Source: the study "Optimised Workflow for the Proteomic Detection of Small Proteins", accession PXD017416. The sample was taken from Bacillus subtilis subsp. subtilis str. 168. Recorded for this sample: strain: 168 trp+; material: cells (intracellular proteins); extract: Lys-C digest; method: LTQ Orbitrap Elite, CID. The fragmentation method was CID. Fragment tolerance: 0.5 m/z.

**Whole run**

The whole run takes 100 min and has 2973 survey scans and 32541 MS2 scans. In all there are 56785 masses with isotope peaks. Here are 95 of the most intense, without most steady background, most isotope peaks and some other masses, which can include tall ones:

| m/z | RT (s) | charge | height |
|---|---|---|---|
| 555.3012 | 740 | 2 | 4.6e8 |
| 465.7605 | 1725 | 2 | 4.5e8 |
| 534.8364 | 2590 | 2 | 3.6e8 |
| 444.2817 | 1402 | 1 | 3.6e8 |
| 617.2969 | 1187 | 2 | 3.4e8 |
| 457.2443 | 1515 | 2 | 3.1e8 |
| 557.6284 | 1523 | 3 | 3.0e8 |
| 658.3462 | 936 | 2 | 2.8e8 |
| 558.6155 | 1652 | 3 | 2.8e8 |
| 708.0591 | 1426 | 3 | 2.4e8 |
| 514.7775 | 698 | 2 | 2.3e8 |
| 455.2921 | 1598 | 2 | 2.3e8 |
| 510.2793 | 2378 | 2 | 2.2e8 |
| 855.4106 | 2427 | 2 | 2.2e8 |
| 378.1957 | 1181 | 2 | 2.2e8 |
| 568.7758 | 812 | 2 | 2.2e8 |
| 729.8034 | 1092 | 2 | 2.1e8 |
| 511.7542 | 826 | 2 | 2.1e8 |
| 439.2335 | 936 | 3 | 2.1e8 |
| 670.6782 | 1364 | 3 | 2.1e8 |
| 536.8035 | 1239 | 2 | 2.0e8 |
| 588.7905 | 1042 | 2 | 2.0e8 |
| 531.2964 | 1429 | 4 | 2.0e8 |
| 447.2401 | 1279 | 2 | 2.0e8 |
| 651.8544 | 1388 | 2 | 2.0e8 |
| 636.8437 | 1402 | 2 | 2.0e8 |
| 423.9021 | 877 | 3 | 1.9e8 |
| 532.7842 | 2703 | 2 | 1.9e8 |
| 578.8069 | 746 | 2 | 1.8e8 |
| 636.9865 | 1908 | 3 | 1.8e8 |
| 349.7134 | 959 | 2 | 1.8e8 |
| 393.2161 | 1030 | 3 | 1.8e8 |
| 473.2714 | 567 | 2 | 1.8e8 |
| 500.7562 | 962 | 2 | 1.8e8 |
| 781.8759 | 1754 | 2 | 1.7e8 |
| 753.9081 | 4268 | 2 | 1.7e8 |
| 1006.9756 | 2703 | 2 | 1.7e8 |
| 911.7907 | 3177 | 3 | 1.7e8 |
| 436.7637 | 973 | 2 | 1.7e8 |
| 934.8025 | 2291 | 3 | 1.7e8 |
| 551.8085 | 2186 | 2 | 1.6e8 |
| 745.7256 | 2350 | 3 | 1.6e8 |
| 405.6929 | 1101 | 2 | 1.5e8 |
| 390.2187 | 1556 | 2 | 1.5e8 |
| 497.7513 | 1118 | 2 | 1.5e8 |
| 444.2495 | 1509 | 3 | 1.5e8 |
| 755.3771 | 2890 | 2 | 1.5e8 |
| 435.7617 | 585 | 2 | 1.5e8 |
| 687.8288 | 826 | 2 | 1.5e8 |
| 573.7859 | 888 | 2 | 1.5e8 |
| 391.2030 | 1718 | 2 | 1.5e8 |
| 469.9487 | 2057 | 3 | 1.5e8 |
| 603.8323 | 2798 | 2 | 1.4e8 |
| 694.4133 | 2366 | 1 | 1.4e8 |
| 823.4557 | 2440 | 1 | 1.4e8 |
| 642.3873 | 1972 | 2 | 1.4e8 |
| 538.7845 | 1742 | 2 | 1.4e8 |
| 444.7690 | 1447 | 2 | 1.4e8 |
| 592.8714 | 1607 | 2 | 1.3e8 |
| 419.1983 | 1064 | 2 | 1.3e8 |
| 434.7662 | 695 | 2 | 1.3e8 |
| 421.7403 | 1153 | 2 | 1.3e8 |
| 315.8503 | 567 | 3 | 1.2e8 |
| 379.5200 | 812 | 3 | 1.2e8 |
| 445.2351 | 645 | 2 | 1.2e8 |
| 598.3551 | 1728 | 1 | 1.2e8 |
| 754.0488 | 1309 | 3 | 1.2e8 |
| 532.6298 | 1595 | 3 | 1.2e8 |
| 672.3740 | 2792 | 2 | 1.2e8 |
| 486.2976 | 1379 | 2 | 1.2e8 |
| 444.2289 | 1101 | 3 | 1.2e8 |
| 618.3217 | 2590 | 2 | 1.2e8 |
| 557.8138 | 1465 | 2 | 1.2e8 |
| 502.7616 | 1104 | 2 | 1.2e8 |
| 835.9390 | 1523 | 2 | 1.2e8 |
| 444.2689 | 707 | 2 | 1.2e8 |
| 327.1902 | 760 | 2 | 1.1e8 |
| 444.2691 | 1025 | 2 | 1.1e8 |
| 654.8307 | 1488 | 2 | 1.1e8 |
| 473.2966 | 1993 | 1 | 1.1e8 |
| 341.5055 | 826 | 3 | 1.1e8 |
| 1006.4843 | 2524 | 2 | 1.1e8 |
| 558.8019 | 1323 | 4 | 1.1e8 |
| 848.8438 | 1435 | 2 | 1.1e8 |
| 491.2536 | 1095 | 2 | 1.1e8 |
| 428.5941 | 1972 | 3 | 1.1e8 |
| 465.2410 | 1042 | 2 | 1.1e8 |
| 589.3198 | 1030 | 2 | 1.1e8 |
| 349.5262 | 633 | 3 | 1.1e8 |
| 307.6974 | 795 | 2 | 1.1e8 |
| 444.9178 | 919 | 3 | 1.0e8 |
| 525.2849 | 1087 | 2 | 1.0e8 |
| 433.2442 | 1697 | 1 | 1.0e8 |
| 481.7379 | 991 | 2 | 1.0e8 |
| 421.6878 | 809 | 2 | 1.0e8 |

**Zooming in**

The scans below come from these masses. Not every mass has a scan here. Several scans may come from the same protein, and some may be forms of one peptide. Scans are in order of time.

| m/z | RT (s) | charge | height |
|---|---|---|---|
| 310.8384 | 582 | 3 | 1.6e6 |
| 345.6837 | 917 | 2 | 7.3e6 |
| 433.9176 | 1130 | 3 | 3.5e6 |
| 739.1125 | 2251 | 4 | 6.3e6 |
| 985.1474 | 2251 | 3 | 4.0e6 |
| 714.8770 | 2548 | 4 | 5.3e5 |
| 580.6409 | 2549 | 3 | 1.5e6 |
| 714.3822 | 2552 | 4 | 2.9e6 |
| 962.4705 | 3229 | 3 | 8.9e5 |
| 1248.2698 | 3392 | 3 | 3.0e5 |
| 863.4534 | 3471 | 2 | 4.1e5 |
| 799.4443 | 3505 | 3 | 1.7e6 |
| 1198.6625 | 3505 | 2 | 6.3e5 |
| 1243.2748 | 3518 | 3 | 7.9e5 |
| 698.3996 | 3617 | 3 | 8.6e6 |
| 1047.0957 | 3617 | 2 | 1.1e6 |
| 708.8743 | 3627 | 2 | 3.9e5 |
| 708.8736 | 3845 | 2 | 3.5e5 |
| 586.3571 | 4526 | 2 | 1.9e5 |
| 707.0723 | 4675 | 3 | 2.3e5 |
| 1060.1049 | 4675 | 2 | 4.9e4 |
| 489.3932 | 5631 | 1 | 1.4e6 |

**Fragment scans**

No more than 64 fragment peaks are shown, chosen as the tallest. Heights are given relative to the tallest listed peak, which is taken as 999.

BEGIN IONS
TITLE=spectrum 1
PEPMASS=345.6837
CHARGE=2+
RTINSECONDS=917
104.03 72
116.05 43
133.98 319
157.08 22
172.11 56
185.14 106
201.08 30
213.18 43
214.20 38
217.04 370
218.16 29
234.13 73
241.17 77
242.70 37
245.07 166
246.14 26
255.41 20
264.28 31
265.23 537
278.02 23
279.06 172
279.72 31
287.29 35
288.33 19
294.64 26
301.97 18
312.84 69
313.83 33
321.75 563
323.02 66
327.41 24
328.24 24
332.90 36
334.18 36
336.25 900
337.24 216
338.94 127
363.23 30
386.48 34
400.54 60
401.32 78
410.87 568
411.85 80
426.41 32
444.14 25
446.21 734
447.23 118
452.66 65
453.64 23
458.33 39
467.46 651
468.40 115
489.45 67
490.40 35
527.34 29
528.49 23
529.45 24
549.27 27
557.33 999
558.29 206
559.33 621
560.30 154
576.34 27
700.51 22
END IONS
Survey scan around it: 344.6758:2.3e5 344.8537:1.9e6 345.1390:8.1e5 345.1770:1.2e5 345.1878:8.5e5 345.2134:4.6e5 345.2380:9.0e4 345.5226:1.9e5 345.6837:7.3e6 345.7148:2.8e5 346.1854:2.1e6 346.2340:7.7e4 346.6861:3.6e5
Fragment annotation: no assignments
Suggested sequence: unassigned

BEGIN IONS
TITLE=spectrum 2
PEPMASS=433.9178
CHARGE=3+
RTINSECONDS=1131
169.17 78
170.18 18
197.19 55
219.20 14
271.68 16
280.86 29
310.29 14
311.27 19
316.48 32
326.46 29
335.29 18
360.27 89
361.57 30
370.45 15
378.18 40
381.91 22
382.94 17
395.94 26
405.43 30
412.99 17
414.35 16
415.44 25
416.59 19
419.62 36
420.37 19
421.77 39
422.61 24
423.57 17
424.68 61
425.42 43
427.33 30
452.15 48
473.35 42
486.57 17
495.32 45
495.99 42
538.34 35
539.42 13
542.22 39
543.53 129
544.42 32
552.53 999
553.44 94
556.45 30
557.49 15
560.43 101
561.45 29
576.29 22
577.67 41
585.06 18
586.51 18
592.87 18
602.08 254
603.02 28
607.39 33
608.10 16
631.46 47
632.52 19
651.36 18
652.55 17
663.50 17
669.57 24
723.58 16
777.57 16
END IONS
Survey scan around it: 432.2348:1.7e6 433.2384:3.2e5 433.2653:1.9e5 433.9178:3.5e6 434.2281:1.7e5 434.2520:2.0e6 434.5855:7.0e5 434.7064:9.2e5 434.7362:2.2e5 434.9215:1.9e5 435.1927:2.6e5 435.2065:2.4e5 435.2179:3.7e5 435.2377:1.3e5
Fragment annotation:
m/z 360.27: y3 +GRK
m/z 473.35: y4 +L
m/z 560.43: y5 +S
m/z 631.46: y6 +A
m/z 316.48: y6++
m/z 495.32: y10++
m/z 552.53: y11++ +N
m/z 602.08: y12++ +V
m/z 197.19: b2 +PV
m/z 556.45: b6
m/z 538.34: b6-H2O
m/z 169.17: a2
m/z 543.53: y11-H2O++ or y5-NH3
m/z 539.42: b6-H2O isotope
m/z 561.45: y5 isotope
m/z 632.52: y6 isotope
Suggested sequence: PVNSGTLASLGRK, 0.99

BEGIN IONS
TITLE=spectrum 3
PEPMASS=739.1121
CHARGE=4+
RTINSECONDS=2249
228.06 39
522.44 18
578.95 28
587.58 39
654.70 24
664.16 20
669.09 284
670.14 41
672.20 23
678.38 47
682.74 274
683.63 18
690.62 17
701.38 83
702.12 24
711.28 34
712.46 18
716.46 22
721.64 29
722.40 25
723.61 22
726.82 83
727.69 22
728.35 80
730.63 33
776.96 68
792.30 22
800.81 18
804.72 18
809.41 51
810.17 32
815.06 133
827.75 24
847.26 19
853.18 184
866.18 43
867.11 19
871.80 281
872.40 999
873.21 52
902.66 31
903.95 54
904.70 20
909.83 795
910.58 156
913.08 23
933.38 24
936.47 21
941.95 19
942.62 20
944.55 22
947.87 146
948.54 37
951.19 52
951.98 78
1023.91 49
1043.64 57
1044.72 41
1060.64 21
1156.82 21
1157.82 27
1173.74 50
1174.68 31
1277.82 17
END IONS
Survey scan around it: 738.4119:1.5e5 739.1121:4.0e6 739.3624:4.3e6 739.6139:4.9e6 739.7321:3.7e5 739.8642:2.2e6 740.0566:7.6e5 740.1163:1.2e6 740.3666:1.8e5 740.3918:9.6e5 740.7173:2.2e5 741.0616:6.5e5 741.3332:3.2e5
Fragment annotation:
m/z 902.66: y8
m/z 1173.74: y10 +RD
m/z 669.09: y11++ +Y
m/z 726.82: y12++ +D
m/z 701.38: y17+++
m/z 815.06: y20+++ +NNL
m/z 871.80: y22+++ +GN
m/z 909.83: y23+++ +I
m/z 947.87: y24+++ +N
m/z 228.06: b2 +LN
m/z 809.41: b14++
m/z 853.18: y21+++ or b8
m/z 1174.68: y10 isotope
Suggested sequence: LNIGNNNLSNYERDYRDPDTDTLLK, 0.99

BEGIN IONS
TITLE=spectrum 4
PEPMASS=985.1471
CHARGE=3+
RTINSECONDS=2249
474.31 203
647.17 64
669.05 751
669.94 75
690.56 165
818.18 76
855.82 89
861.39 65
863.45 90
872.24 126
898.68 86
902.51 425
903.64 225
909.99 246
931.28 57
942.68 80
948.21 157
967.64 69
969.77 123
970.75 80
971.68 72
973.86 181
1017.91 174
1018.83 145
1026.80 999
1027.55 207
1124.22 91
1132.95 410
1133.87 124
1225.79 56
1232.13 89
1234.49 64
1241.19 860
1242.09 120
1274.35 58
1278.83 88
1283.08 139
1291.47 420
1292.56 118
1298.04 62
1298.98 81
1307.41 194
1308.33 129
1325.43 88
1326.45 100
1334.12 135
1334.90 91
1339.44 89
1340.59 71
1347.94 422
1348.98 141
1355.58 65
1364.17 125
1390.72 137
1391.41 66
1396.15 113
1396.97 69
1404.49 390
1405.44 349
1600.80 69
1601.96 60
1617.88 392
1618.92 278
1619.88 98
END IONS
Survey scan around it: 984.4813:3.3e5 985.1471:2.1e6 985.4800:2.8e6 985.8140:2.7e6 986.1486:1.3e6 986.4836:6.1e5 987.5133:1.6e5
Fragment annotation:
m/z 474.31: y4
m/z 690.56: y6 +TD
m/z 902.51: y8 +PD
m/z 669.05: y11++ +YRD
m/z 1278.83: y21++
m/z 1307.41: y22++ +G
m/z 1617.88: b14
m/z 1026.80: b17++ +YRD
m/z 1132.95: b19++ +PD
m/z 1291.47: b22++ +TDT
m/z 861.39: b22+++
m/z 1347.94: b23++ +L
m/z 1404.49: b24++ +L
m/z 1600.80: b14-NH3
m/z 903.64: y8 isotope
m/z 1601.96: b14-NH3 isotope
m/z 1618.92: b14 isotope
Suggested sequence: LNIGNNNLSNYERDYRDPDTDTLLK, 0.90

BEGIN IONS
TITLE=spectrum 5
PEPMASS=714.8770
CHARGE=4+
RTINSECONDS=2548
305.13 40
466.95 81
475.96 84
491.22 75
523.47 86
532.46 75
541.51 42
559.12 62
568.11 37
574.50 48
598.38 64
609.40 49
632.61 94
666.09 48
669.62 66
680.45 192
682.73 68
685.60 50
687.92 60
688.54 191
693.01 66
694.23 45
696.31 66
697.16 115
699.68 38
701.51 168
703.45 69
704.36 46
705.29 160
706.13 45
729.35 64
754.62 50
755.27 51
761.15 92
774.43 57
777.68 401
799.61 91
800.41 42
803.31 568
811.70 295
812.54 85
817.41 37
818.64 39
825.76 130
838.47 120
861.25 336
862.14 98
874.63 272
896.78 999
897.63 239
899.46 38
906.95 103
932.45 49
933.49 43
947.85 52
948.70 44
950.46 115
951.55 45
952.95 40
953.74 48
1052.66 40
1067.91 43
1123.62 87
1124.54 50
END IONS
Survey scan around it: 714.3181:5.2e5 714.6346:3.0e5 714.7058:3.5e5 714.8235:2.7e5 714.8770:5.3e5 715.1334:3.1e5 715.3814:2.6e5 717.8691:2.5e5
Fragment annotation:
m/z 761.15: y12++
m/z 811.70: y13++ +T
m/z 861.25: y14++ +V
m/z 896.78: y15++ +A
m/z 953.74: y16++ +I
m/z 609.40: b6
m/z 825.76: b16++
m/z 803.31: b22+++
Suggested sequence: HPGFAVLNN(+0.98)IAVTQEGRPLFEN(+0.98)RFK, 0.35 / HPGFAVLN(+0.98)NIAVTQEGRPLFEN(+0.98)RFK, 0.20 / HPGFAVLNNIAVTQ(+0.98)EGRPLFEN(+0.98)RFK, 0.10 / HPGFAVLNN(+0.98)IAVTQ(+0.98)EGRPLFENRFK, 0.10

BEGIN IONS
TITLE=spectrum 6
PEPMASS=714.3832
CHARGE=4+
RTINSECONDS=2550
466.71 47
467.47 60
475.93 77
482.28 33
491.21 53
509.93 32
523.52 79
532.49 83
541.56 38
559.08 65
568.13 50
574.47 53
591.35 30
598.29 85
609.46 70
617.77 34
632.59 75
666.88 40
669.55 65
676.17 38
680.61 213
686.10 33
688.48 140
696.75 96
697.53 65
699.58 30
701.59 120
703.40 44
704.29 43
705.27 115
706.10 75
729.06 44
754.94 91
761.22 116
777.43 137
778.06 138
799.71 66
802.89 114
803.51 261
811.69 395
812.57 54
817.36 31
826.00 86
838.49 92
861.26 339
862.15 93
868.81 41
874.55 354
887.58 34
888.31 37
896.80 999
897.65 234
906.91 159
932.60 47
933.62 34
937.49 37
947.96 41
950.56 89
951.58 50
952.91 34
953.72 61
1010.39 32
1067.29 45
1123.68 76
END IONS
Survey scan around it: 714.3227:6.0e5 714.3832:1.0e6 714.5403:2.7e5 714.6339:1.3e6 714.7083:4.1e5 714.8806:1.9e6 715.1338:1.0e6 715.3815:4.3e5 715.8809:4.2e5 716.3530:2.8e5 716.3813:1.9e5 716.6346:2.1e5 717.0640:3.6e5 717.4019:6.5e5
Fragment annotation:
m/z 761.22: y12++
m/z 811.69: y13++ +T
m/z 861.26: y14++ +V
m/z 896.80: y15++ +A
m/z 598.29: y15+++
m/z 1067.29: y18++ +NNI
m/z 1123.68: y19++ +L
m/z 874.55: y23+++
m/z 609.46: b6
m/z 950.56: b9 +LNN
m/z 532.49: b10++ +I
m/z 591.35: b6-H2O
Suggested sequence: HPGFAVLNNIAVTQEGRPLFENRFK, 0.99

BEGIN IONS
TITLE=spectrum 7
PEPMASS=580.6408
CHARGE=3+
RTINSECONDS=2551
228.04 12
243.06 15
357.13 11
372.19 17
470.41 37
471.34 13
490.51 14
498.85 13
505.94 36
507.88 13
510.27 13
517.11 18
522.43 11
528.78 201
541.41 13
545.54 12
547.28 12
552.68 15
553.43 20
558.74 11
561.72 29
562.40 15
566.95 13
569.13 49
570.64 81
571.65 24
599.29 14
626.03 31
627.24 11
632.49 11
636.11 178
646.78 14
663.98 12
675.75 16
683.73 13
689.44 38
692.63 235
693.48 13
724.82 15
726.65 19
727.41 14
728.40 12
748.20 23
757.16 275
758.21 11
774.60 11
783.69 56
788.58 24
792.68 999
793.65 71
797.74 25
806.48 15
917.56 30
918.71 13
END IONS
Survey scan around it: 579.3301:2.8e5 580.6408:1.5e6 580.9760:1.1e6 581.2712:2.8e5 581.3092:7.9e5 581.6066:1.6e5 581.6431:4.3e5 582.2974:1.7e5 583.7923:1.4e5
Fragment annotation:
m/z 505.94: y9++
m/z 570.64: y10++ +E
m/z 636.11: y11++ +M
m/z 692.63: y12++ +L
m/z 757.16: y13++ +E
m/z 792.68: y14++ +A
m/z 528.78: y14+++
m/z 626.03: b12++
m/z 797.74: b15++ +LTE
m/z 788.58: b15-H2O++
Suggested sequence: GVAELMEAGRHVLTEK, 0.99

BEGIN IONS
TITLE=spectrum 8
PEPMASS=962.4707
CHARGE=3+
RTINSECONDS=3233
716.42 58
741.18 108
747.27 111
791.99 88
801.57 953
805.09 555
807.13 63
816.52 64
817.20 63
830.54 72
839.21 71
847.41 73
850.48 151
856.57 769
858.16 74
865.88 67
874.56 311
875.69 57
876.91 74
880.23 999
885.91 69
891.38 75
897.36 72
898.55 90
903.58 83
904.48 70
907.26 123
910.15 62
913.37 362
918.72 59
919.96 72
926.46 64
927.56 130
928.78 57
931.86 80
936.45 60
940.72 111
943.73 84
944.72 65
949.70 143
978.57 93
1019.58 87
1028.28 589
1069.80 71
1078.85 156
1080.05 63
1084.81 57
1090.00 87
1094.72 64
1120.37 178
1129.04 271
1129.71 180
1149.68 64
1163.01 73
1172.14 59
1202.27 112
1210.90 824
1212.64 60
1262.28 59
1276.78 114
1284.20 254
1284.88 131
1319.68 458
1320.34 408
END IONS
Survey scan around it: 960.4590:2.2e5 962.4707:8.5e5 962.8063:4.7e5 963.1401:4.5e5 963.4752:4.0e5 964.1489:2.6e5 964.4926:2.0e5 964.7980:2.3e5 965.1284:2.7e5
Fragment annotation:
m/z 830.54: y7
m/z 1276.78: y11
m/z 816.52: b8
m/z 805.09: b15++
m/z 978.57: b18++ +PSY
m/z 1028.28: b19++ +V
m/z 1078.85: b20++ +T
m/z 1129.04: b21++ +T
m/z 1210.90: b22++ +Y
m/z 1284.20: b23++ +F
m/z 856.57: b23+++
m/z 1319.68: b24++ +A
m/z 880.23: b24+++
m/z 913.37: b25+++ +V
Suggested sequence: RDTSAGIDTTSIFSRPSYVTTYFAVE at M+1, 0.90

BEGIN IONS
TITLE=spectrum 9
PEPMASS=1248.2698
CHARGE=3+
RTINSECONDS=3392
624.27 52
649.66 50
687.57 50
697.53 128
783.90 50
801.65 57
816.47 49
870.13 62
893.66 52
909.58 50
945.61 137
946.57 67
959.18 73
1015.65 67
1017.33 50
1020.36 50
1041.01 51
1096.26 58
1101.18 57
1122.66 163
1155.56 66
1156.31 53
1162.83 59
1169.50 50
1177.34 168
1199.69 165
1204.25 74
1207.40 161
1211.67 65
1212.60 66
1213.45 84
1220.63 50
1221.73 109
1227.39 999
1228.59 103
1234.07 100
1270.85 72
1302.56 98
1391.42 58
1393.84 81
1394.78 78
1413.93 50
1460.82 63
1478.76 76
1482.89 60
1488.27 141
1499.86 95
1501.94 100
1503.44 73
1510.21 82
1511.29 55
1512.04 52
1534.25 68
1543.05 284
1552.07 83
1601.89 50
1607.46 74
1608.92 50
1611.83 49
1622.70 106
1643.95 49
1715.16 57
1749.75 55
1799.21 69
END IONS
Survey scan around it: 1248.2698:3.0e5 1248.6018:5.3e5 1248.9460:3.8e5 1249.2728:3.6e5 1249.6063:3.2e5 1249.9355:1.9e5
Fragment annotation:
m/z 687.57: y6
m/z 816.47: y7 +E
m/z 945.61: y8 +E
m/z 1207.40: y10 +FD
m/z 1393.84: y12 +GE
m/z 697.53: y12++
m/z 1622.70: y14 +ND
m/z 959.18: y16++ +FM(+15.99)
m/z 1015.65: y17++ +L
m/z 1302.56: y22++
m/z 1177.34: y30+++
m/z 1499.86: b13
m/z 1204.25: b21++
m/z 1799.21: b31++
m/z 1199.69: b31+++
m/z 1122.66: y19++ or b10-H2O
m/z 946.57: y8 isotope
m/z 1394.78: y12 isotope
Suggested sequence: TINEAIQELKDEDTLLFM(+15.99)NDGEFDEETARLVK, 0.90

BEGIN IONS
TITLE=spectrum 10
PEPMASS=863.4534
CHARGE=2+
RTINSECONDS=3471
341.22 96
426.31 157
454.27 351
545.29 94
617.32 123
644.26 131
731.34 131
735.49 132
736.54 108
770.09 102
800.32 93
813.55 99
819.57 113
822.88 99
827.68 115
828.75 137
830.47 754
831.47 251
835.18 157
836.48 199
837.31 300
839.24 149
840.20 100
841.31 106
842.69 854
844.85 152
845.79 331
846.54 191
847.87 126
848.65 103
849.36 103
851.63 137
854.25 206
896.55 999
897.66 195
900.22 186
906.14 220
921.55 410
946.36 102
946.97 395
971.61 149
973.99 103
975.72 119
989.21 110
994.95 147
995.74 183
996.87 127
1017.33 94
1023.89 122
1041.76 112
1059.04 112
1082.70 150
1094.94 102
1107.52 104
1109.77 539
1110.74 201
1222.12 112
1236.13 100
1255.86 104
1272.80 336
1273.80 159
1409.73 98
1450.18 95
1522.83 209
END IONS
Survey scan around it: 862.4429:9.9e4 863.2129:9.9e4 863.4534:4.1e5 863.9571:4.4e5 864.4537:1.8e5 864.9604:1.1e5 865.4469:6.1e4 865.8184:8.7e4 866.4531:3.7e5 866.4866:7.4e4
Fragment annotation:
m/z 896.55: y8
m/z 995.74: y9 +V
m/z 1109.77: y10 +N
m/z 1272.80: y11 +Y
m/z 341.22: b3 +(+26.02)-LSN
m/z 454.27: b4 +L
m/z 617.32: b5 +Y
m/z 731.34: b6 +N
m/z 830.47: b7 +V
m/z 1409.73: b12
m/z 1522.83: b13 +L
m/z 813.55: b7-NH3
m/z 426.31: a4
m/z 831.47: b7 isotope
m/z 897.66: y8 isotope
m/z 996.87: y9 isotope
m/z 1110.74: y10 isotope
m/z 1273.80: y11 isotope
Suggested sequence: (+26.02)-LSNLYNVSTDYLLGK, 0.90

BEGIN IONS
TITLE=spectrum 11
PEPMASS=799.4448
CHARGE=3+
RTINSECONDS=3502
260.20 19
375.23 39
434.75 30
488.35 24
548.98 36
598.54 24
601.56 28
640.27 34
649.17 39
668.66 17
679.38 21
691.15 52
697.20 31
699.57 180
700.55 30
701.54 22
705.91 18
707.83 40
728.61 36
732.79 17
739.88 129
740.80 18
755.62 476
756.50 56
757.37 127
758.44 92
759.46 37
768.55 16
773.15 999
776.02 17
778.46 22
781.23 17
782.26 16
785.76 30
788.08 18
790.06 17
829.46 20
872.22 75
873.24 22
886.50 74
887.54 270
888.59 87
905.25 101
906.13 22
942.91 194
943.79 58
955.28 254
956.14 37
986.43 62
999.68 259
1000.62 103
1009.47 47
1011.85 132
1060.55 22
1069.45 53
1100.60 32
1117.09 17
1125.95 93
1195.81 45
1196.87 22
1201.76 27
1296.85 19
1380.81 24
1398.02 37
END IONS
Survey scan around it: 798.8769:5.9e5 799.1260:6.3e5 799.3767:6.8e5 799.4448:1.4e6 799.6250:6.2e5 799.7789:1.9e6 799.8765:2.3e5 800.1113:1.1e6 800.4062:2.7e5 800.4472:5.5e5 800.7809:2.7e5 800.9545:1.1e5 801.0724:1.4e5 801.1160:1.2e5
Fragment annotation:
m/z 260.20: y2 +LK
m/z 375.23: y3 +D
m/z 488.35: y4 +I
m/z 887.54: y8
m/z 986.43: y9 +V
m/z 1100.60: y10 +N
m/z 1201.76: y11 +T
m/z 601.56: y11++
m/z 699.57: y13++ +PV
m/z 728.61: b6
m/z 829.46: b7 +T
m/z 886.50: b8 +G
m/z 999.68: b9 +L
m/z 548.98: b10++ +P
m/z 1195.81: b11 +V
m/z 598.54: b11++
m/z 1296.85: b12 +T
m/z 649.17: b12++
m/z 755.62: b14++ +NV
m/z 905.25: b17++ +EGN
m/z 955.28: b18++ +V
m/z 1011.85: b19++ +I
m/z 1069.45: b20++ +D
m/z 1125.95: b21++ +L
m/z 1380.81: y13-NH3
m/z 888.59: y8 isotope
m/z 1000.62: b9 isotope
m/z 1196.87: b11 isotope
Suggested sequence: (+26.02)-RGVEFLTGLPVTNVEGNVIDLK, 0.75

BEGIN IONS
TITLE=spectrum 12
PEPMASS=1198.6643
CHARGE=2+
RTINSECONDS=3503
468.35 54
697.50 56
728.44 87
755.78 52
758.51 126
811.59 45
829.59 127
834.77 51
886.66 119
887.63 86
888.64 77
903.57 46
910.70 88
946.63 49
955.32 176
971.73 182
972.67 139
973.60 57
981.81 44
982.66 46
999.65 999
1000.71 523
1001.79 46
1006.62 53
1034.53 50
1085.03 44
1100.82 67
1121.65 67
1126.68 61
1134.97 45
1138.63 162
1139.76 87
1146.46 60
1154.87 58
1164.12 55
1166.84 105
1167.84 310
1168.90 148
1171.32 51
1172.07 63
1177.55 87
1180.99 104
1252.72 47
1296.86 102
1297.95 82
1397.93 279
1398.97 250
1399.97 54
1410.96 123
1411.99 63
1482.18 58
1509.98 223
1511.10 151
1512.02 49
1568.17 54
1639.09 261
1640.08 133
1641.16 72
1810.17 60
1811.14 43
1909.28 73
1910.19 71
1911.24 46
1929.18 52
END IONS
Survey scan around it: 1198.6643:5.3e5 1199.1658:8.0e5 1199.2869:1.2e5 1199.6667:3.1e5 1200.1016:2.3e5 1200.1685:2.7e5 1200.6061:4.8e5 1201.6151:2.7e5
Fragment annotation:
m/z 758.51: y7
m/z 1100.82: y10 +NVE
m/z 1397.93: y13 +PVT
m/z 1568.17: y15 +GL
m/z 1929.18: y18 +FLT
m/z 468.35: b4
m/z 728.44: b6 +FL
m/z 829.59: b7 +T
m/z 886.66: b8 +G
m/z 999.65: b9 +L
m/z 1296.86: b12 +PVT
m/z 1410.96: b13 +N
m/z 1509.98: b14 +V
m/z 1639.09: b15 +E
m/z 1810.17: b17 +GN
m/z 1909.28: b18 +V
m/z 955.32: b18++
m/z 811.59: b7-H2O
m/z 981.81: b9-H2O
m/z 982.66: b9-NH3
m/z 971.73: a9
m/z 1167.84: a11
m/z 1000.71: b9 isotope
m/z 1297.95: b12 isotope
m/z 1398.97: y13 isotope
m/z 1411.99: b13 isotope
m/z 1640.08: b15 isotope
m/z 1811.14: b17 isotope
m/z 1910.19: b18 isotope
Suggested sequence: (+26.02)-RGVEFLTGLPVTNVEGNVIDLK, 0.75

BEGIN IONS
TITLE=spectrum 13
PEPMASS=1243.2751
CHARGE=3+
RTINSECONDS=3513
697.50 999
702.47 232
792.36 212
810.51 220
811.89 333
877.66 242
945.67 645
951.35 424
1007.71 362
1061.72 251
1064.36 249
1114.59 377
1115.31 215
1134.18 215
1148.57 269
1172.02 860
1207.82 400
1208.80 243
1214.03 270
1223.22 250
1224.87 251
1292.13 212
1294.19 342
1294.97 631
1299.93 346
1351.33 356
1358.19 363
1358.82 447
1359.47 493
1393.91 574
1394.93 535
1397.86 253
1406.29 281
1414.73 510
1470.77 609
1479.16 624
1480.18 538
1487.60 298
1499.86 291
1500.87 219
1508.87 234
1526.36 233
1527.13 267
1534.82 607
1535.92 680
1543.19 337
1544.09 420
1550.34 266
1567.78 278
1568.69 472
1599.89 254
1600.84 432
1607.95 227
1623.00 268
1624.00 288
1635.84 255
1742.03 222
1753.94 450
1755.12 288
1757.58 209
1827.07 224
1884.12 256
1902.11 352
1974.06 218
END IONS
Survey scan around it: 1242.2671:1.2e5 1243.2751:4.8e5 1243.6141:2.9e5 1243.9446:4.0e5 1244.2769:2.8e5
Fragment annotation:
m/z 945.67: y8
m/z 1207.82: y10 +FD
m/z 1393.91: y12 +GE
m/z 697.50: y12++
m/z 1508.87: y13 +D
m/z 1623.00: y14 +N
m/z 1753.94: y15 +M
m/z 877.66: y15++
m/z 951.35: y16++ +F
m/z 1007.71: y17++ +L
m/z 1064.36: y18++ +L
m/z 1114.59: y19++ +T
m/z 1294.19: y22++ +DED
m/z 1358.19: y23++ +K
m/z 1414.73: y24++ +L
m/z 1479.16: y25++ +E
m/z 1543.19: y26++ +Q
m/z 1599.89: y27++ +I
m/z 1499.86: b13
m/z 1600.84: b14 +T
m/z 1827.07: b16 +LL
m/z 1974.06: b17 +F
m/z 1172.02: y30+++ or y20++
m/z 1208.80: y10 isotope
m/z 1394.93: y12 isotope
m/z 1500.87: b13 isotope
m/z 1624.00: y14 isotope
m/z 1755.12: y15 isotope
Suggested sequence: TINEAIQELKDEDTLLFMNDGEFDEETARLVK at M+1, 0.90

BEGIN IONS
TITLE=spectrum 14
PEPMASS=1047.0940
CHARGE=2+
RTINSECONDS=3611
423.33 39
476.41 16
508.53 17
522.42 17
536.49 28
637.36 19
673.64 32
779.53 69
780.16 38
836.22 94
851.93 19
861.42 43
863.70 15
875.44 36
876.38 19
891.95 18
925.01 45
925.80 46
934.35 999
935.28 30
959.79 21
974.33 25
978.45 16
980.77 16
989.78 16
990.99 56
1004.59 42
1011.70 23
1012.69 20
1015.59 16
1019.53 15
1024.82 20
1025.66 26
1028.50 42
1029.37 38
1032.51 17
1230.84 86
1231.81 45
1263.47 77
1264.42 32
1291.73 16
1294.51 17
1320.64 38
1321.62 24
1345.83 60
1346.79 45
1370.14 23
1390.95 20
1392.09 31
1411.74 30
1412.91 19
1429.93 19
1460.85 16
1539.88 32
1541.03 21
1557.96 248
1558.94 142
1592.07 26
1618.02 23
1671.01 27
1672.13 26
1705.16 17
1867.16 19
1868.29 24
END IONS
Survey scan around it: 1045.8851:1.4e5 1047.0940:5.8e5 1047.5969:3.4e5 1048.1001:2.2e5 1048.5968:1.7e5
Fragment annotation:
m/z 476.41: y4
m/z 875.44: y8
m/z 1004.59: y9 +E
m/z 1230.84: y11 +LI
m/z 1345.83: y12 +D
m/z 673.64: y12++
m/z 1557.96: y14 +PD
m/z 779.53: y14++
m/z 1671.01: y15 +L
m/z 836.22: y15++
m/z 934.35: y17++ +PV
m/z 423.33: b4
m/z 536.49: b5 +L
m/z 1618.02: b15
m/z 1539.88: y14-H2O
m/z 876.38: y8 isotope
m/z 1231.81: y11 isotope
m/z 1346.79: y12 isotope
m/z 1541.03: y14-H2O isotope
m/z 1558.94: y14 isotope
m/z 1672.13: y15 isotope
Suggested sequence: ILPVLPDDLIERATASLEK, 0.99

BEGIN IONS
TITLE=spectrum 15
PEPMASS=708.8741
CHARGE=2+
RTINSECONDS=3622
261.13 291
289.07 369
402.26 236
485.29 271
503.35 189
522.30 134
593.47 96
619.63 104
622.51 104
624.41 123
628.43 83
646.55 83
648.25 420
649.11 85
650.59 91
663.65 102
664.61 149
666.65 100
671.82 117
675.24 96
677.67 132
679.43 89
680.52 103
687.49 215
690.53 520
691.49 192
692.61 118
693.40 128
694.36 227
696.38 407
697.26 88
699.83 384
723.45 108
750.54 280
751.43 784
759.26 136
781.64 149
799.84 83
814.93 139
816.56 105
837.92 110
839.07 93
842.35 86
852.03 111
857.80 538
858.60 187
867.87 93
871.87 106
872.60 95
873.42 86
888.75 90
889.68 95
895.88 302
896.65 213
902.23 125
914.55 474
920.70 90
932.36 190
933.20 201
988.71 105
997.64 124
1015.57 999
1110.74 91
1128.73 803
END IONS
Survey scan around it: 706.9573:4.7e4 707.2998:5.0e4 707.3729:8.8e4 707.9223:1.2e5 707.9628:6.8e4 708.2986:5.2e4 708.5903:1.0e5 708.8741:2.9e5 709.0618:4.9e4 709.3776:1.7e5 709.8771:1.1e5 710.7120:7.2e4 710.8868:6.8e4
Fragment annotation:
m/z 522.30: y4
m/z 593.47: y5 +A
m/z 694.36: y6 +T
m/z 751.43: y7 +G
m/z 914.55: y8 +Y
m/z 1015.57: y9 +T
m/z 1128.73: y10 +I
m/z 646.55: y11++ +Y
m/z 289.07: b2 +(+26.02)-VY
m/z 402.26: b3 +I
m/z 503.35: b4 +T
m/z 723.45: b6 +YG
m/z 485.29: b4-H2O
m/z 261.13: a2
m/z 699.83: precursor-H2O++
Suggested sequence: (+26.02)-VYITYGTADFLK, 0.70

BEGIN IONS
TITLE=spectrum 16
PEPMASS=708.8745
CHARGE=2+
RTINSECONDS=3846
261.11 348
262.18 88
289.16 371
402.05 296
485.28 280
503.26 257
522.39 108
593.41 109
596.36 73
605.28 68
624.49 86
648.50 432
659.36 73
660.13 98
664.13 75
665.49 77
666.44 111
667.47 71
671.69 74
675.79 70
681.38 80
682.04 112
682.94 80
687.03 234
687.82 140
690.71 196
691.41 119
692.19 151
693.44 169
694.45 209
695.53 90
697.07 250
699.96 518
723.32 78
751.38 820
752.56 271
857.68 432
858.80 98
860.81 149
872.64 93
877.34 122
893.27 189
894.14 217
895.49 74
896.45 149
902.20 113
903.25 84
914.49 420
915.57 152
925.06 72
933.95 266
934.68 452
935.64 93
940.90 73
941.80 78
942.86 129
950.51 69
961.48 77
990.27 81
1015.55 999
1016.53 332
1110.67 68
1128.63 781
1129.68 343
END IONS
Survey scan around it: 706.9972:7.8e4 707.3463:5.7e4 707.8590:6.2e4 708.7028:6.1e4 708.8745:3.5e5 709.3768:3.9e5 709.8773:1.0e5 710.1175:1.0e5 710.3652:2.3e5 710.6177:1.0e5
Fragment annotation:
m/z 522.39: y4
m/z 593.41: y5 +A
m/z 694.45: y6 +T
m/z 751.38: y7 +G
m/z 914.49: y8 +Y
m/z 1015.55: y9 +T
m/z 1128.63: y10 +I
m/z 289.16: b2 +(+26.02)-VY
m/z 503.26: b4 +IT
m/z 666.44: b5 +Y
m/z 723.32: b6 +G
m/z 895.49: b8 +TA
m/z 896.45: y8-H2O
m/z 1110.67: y10-H2O
m/z 485.28: b4-H2O
m/z 261.11: a2
m/z 699.96: precursor-H2O++
m/z 695.53: y6 isotope
m/z 752.56: y7 isotope
m/z 915.57: y8 isotope
m/z 1016.53: y9 isotope
m/z 1129.68: y10 isotope
Suggested sequence: (+26.02)-VYITYGTADFLK, 0.35

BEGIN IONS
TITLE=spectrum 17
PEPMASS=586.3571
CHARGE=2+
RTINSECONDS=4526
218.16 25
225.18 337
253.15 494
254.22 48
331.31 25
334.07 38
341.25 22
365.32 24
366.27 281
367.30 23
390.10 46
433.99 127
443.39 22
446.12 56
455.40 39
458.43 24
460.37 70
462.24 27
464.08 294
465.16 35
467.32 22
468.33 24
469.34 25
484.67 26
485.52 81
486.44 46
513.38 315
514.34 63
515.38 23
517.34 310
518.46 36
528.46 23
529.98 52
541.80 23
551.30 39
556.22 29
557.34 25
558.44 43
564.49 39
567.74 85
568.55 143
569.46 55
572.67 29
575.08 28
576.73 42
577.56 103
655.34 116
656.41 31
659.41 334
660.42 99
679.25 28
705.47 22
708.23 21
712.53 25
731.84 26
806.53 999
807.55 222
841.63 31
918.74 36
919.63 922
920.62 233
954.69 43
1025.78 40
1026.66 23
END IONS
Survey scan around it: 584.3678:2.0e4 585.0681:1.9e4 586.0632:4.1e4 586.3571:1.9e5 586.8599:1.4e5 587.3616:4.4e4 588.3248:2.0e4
Fragment annotation:
m/z 218.16: y2 +AK
m/z 331.31: y3 +L
m/z 517.34: y5 +GE
m/z 659.41: y7 +AA
m/z 806.53: y8 +F
m/z 919.63: y9 +I
m/z 253.15: b2 +(+26.02)-LL
m/z 366.27: b3 +I
m/z 513.38: b4 +F
m/z 655.34: b6 +AA
m/z 712.53: b7 +G
m/z 841.63: b8 +E
m/z 954.69: b9 +L
m/z 1025.78: b10 +A
m/z 225.18: a2
m/z 485.52: a4
m/z 577.56: precursor-H2O++
m/z 367.30: b3 isotope
m/z 514.34: b4 isotope
m/z 518.46: y5 isotope
m/z 656.41: b6 isotope
m/z 660.42: y7 isotope
m/z 807.55: y8 isotope
m/z 920.62: y9 isotope
m/z 1026.66: b10 isotope
Suggested sequence: (+26.02)-LLIFAAGELAK, 0.75

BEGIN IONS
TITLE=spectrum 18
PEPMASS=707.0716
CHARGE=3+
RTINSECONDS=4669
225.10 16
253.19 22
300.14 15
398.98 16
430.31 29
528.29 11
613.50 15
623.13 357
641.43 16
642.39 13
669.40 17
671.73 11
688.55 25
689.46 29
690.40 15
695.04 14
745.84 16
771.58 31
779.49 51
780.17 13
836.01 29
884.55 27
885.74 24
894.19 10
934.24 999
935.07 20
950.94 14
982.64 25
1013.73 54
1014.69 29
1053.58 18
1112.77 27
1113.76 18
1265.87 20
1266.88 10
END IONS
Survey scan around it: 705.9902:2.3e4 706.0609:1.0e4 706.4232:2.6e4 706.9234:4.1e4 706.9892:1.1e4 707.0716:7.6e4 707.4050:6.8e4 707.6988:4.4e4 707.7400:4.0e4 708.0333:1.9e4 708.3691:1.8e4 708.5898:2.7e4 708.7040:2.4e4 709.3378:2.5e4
Fragment annotation:
m/z 779.49: y14++
m/z 836.01: y15++ +L
m/z 934.24: y17++ +PV
m/z 253.19: b2 +(+26.02)-IL
m/z 623.13: b11++ or y17+++
Suggested sequence: (+26.02)-ILPVLPDDLIERATASLEK, 0.35

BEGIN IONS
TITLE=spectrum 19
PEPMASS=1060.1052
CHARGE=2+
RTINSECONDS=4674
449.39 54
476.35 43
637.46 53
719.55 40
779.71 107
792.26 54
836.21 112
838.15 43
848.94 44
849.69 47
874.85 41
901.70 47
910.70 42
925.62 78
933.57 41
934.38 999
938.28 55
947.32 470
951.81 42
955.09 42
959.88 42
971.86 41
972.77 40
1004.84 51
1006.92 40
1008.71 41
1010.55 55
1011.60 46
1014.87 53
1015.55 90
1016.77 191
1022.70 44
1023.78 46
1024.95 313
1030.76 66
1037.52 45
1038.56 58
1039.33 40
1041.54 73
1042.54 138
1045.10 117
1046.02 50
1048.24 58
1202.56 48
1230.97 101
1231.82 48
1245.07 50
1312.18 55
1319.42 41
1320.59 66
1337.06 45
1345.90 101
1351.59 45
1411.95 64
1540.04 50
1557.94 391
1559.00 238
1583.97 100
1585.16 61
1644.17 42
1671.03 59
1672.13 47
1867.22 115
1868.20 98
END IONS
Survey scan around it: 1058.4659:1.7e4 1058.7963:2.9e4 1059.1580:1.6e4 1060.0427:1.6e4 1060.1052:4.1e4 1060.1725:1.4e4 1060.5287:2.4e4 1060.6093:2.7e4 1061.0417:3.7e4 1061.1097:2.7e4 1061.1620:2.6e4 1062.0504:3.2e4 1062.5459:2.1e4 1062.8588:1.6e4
Compared with scan 14, the neutral mass is about 26.02 Da heavier. Recurring here: scan 14's y4, y11, y12, y14, y14++, y15, y15++ and y17++. Moved by the same mass: scan 14's b4 to 449.39, b15 to 1644.17.
Fragment annotation:
m/z 476.35: y4
m/z 719.55: y7 +ATA
m/z 1230.97: y11
m/z 1345.90: y12 +D
m/z 1557.94: y14 +PD
m/z 779.71: y14++
m/z 1671.03: y15 +L
m/z 836.21: y15++
m/z 1867.22: y17 +PV
m/z 934.38: y17++
m/z 449.39: b4
m/z 1644.17: b15
m/z 1540.04: y14-H2O
m/z 1231.82: y11 isotope
m/z 1559.00: y14 isotope
m/z 1672.13: y15 isotope
m/z 1868.20: y17 isotope
Suggested sequence: (+26.02)-ILPVLPDDLIERATASLEK, 0.80

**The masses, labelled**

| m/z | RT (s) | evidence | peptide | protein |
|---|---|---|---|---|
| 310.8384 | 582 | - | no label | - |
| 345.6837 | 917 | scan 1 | no label | - |
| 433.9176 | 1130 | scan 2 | PVNSGTLASLGRK | yjlD |
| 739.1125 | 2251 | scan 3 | LNIGNNNLSNYERDYRDPDTDTLLK | immR |
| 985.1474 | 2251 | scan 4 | LNIGNNNLSNYERDYRDPDTDTLLK | immR |
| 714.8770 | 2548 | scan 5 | HPGFAVLNN(+0.98)IAVTQEGRPLFEN(+0.98)RFK (only a guess) | hmoB, if the peptide is right |
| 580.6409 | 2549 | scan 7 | GVAELMEAGRHVLTEK | ureA |
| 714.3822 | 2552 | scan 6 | HPGFAVLNNIAVTQEGRPLFENRFK | hmoB |
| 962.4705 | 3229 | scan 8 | RDTSAGIDTTSIFSRPSYVTTYFAVE at M+1 | hmoB |
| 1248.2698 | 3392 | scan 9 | TINEAIQELKDEDTLLFM(+15.99)NDGEFDEETARLVK | immR |
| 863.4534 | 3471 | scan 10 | (+26.02)-LSNLYNVSTDYLLGK | immR |
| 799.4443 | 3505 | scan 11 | (+26.02)-RGVEFLTGLPVTNVEGNVIDLK (uncertain) | yjlD, if the peptide is right |
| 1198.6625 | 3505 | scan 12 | (+26.02)-RGVEFLTGLPVTNVEGNVIDLK (uncertain) | yjlD, if the peptide is right |
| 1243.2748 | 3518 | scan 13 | TINEAIQELKDEDTLLFMNDGEFDEETARLVK at M+1 | immR |
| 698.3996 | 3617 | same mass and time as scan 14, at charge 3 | ILPVLPDDLIERATASLEK | yjlD |
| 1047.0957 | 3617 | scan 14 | ILPVLPDDLIERATASLEK | yjlD |
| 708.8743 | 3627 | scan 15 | (+26.02)-VYITYGTADFLK (uncertain) | hmoB, if the peptide is right |
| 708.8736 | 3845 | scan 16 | (+26.02)-VYITYGTADFLK (only a guess) | hmoB, if the peptide is right |
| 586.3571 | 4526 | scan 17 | (+26.02)-LLIFAAGELAK (uncertain) | ureA, if the peptide is right |
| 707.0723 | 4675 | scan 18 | (+26.02)-ILPVLPDDLIERATASLEK (only a guess) | yjlD, if the peptide is right |
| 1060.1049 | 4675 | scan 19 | (+26.02)-ILPVLPDDLIERATASLEK (uncertain) | yjlD, if the peptide is right |
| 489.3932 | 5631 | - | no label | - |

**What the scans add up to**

- Scans 2 and 14: 2 peptides of NADH dehydrogenase-like protein YjlD (yjlD, P80861). These scans cover residues 202-220 and 339-351 of its 392 residues. Scans 11, 12, 18 and 19 may belong here too.
- Scans 3, 4, 9, 10 and 13: 3 peptides of HTH-type transcriptional regulator ImmR (immR, P96631). These scans cover residues 25-64 and 79-110 of its 127 residues.
- Scans 6 and 8: 2 peptides of Heme-degrading monooxygenase HmoB (hmoB, P38049). These scans cover residues 63-87 and 141-166 of its 166 residues. Scans 5, 15 and 16 may belong here too.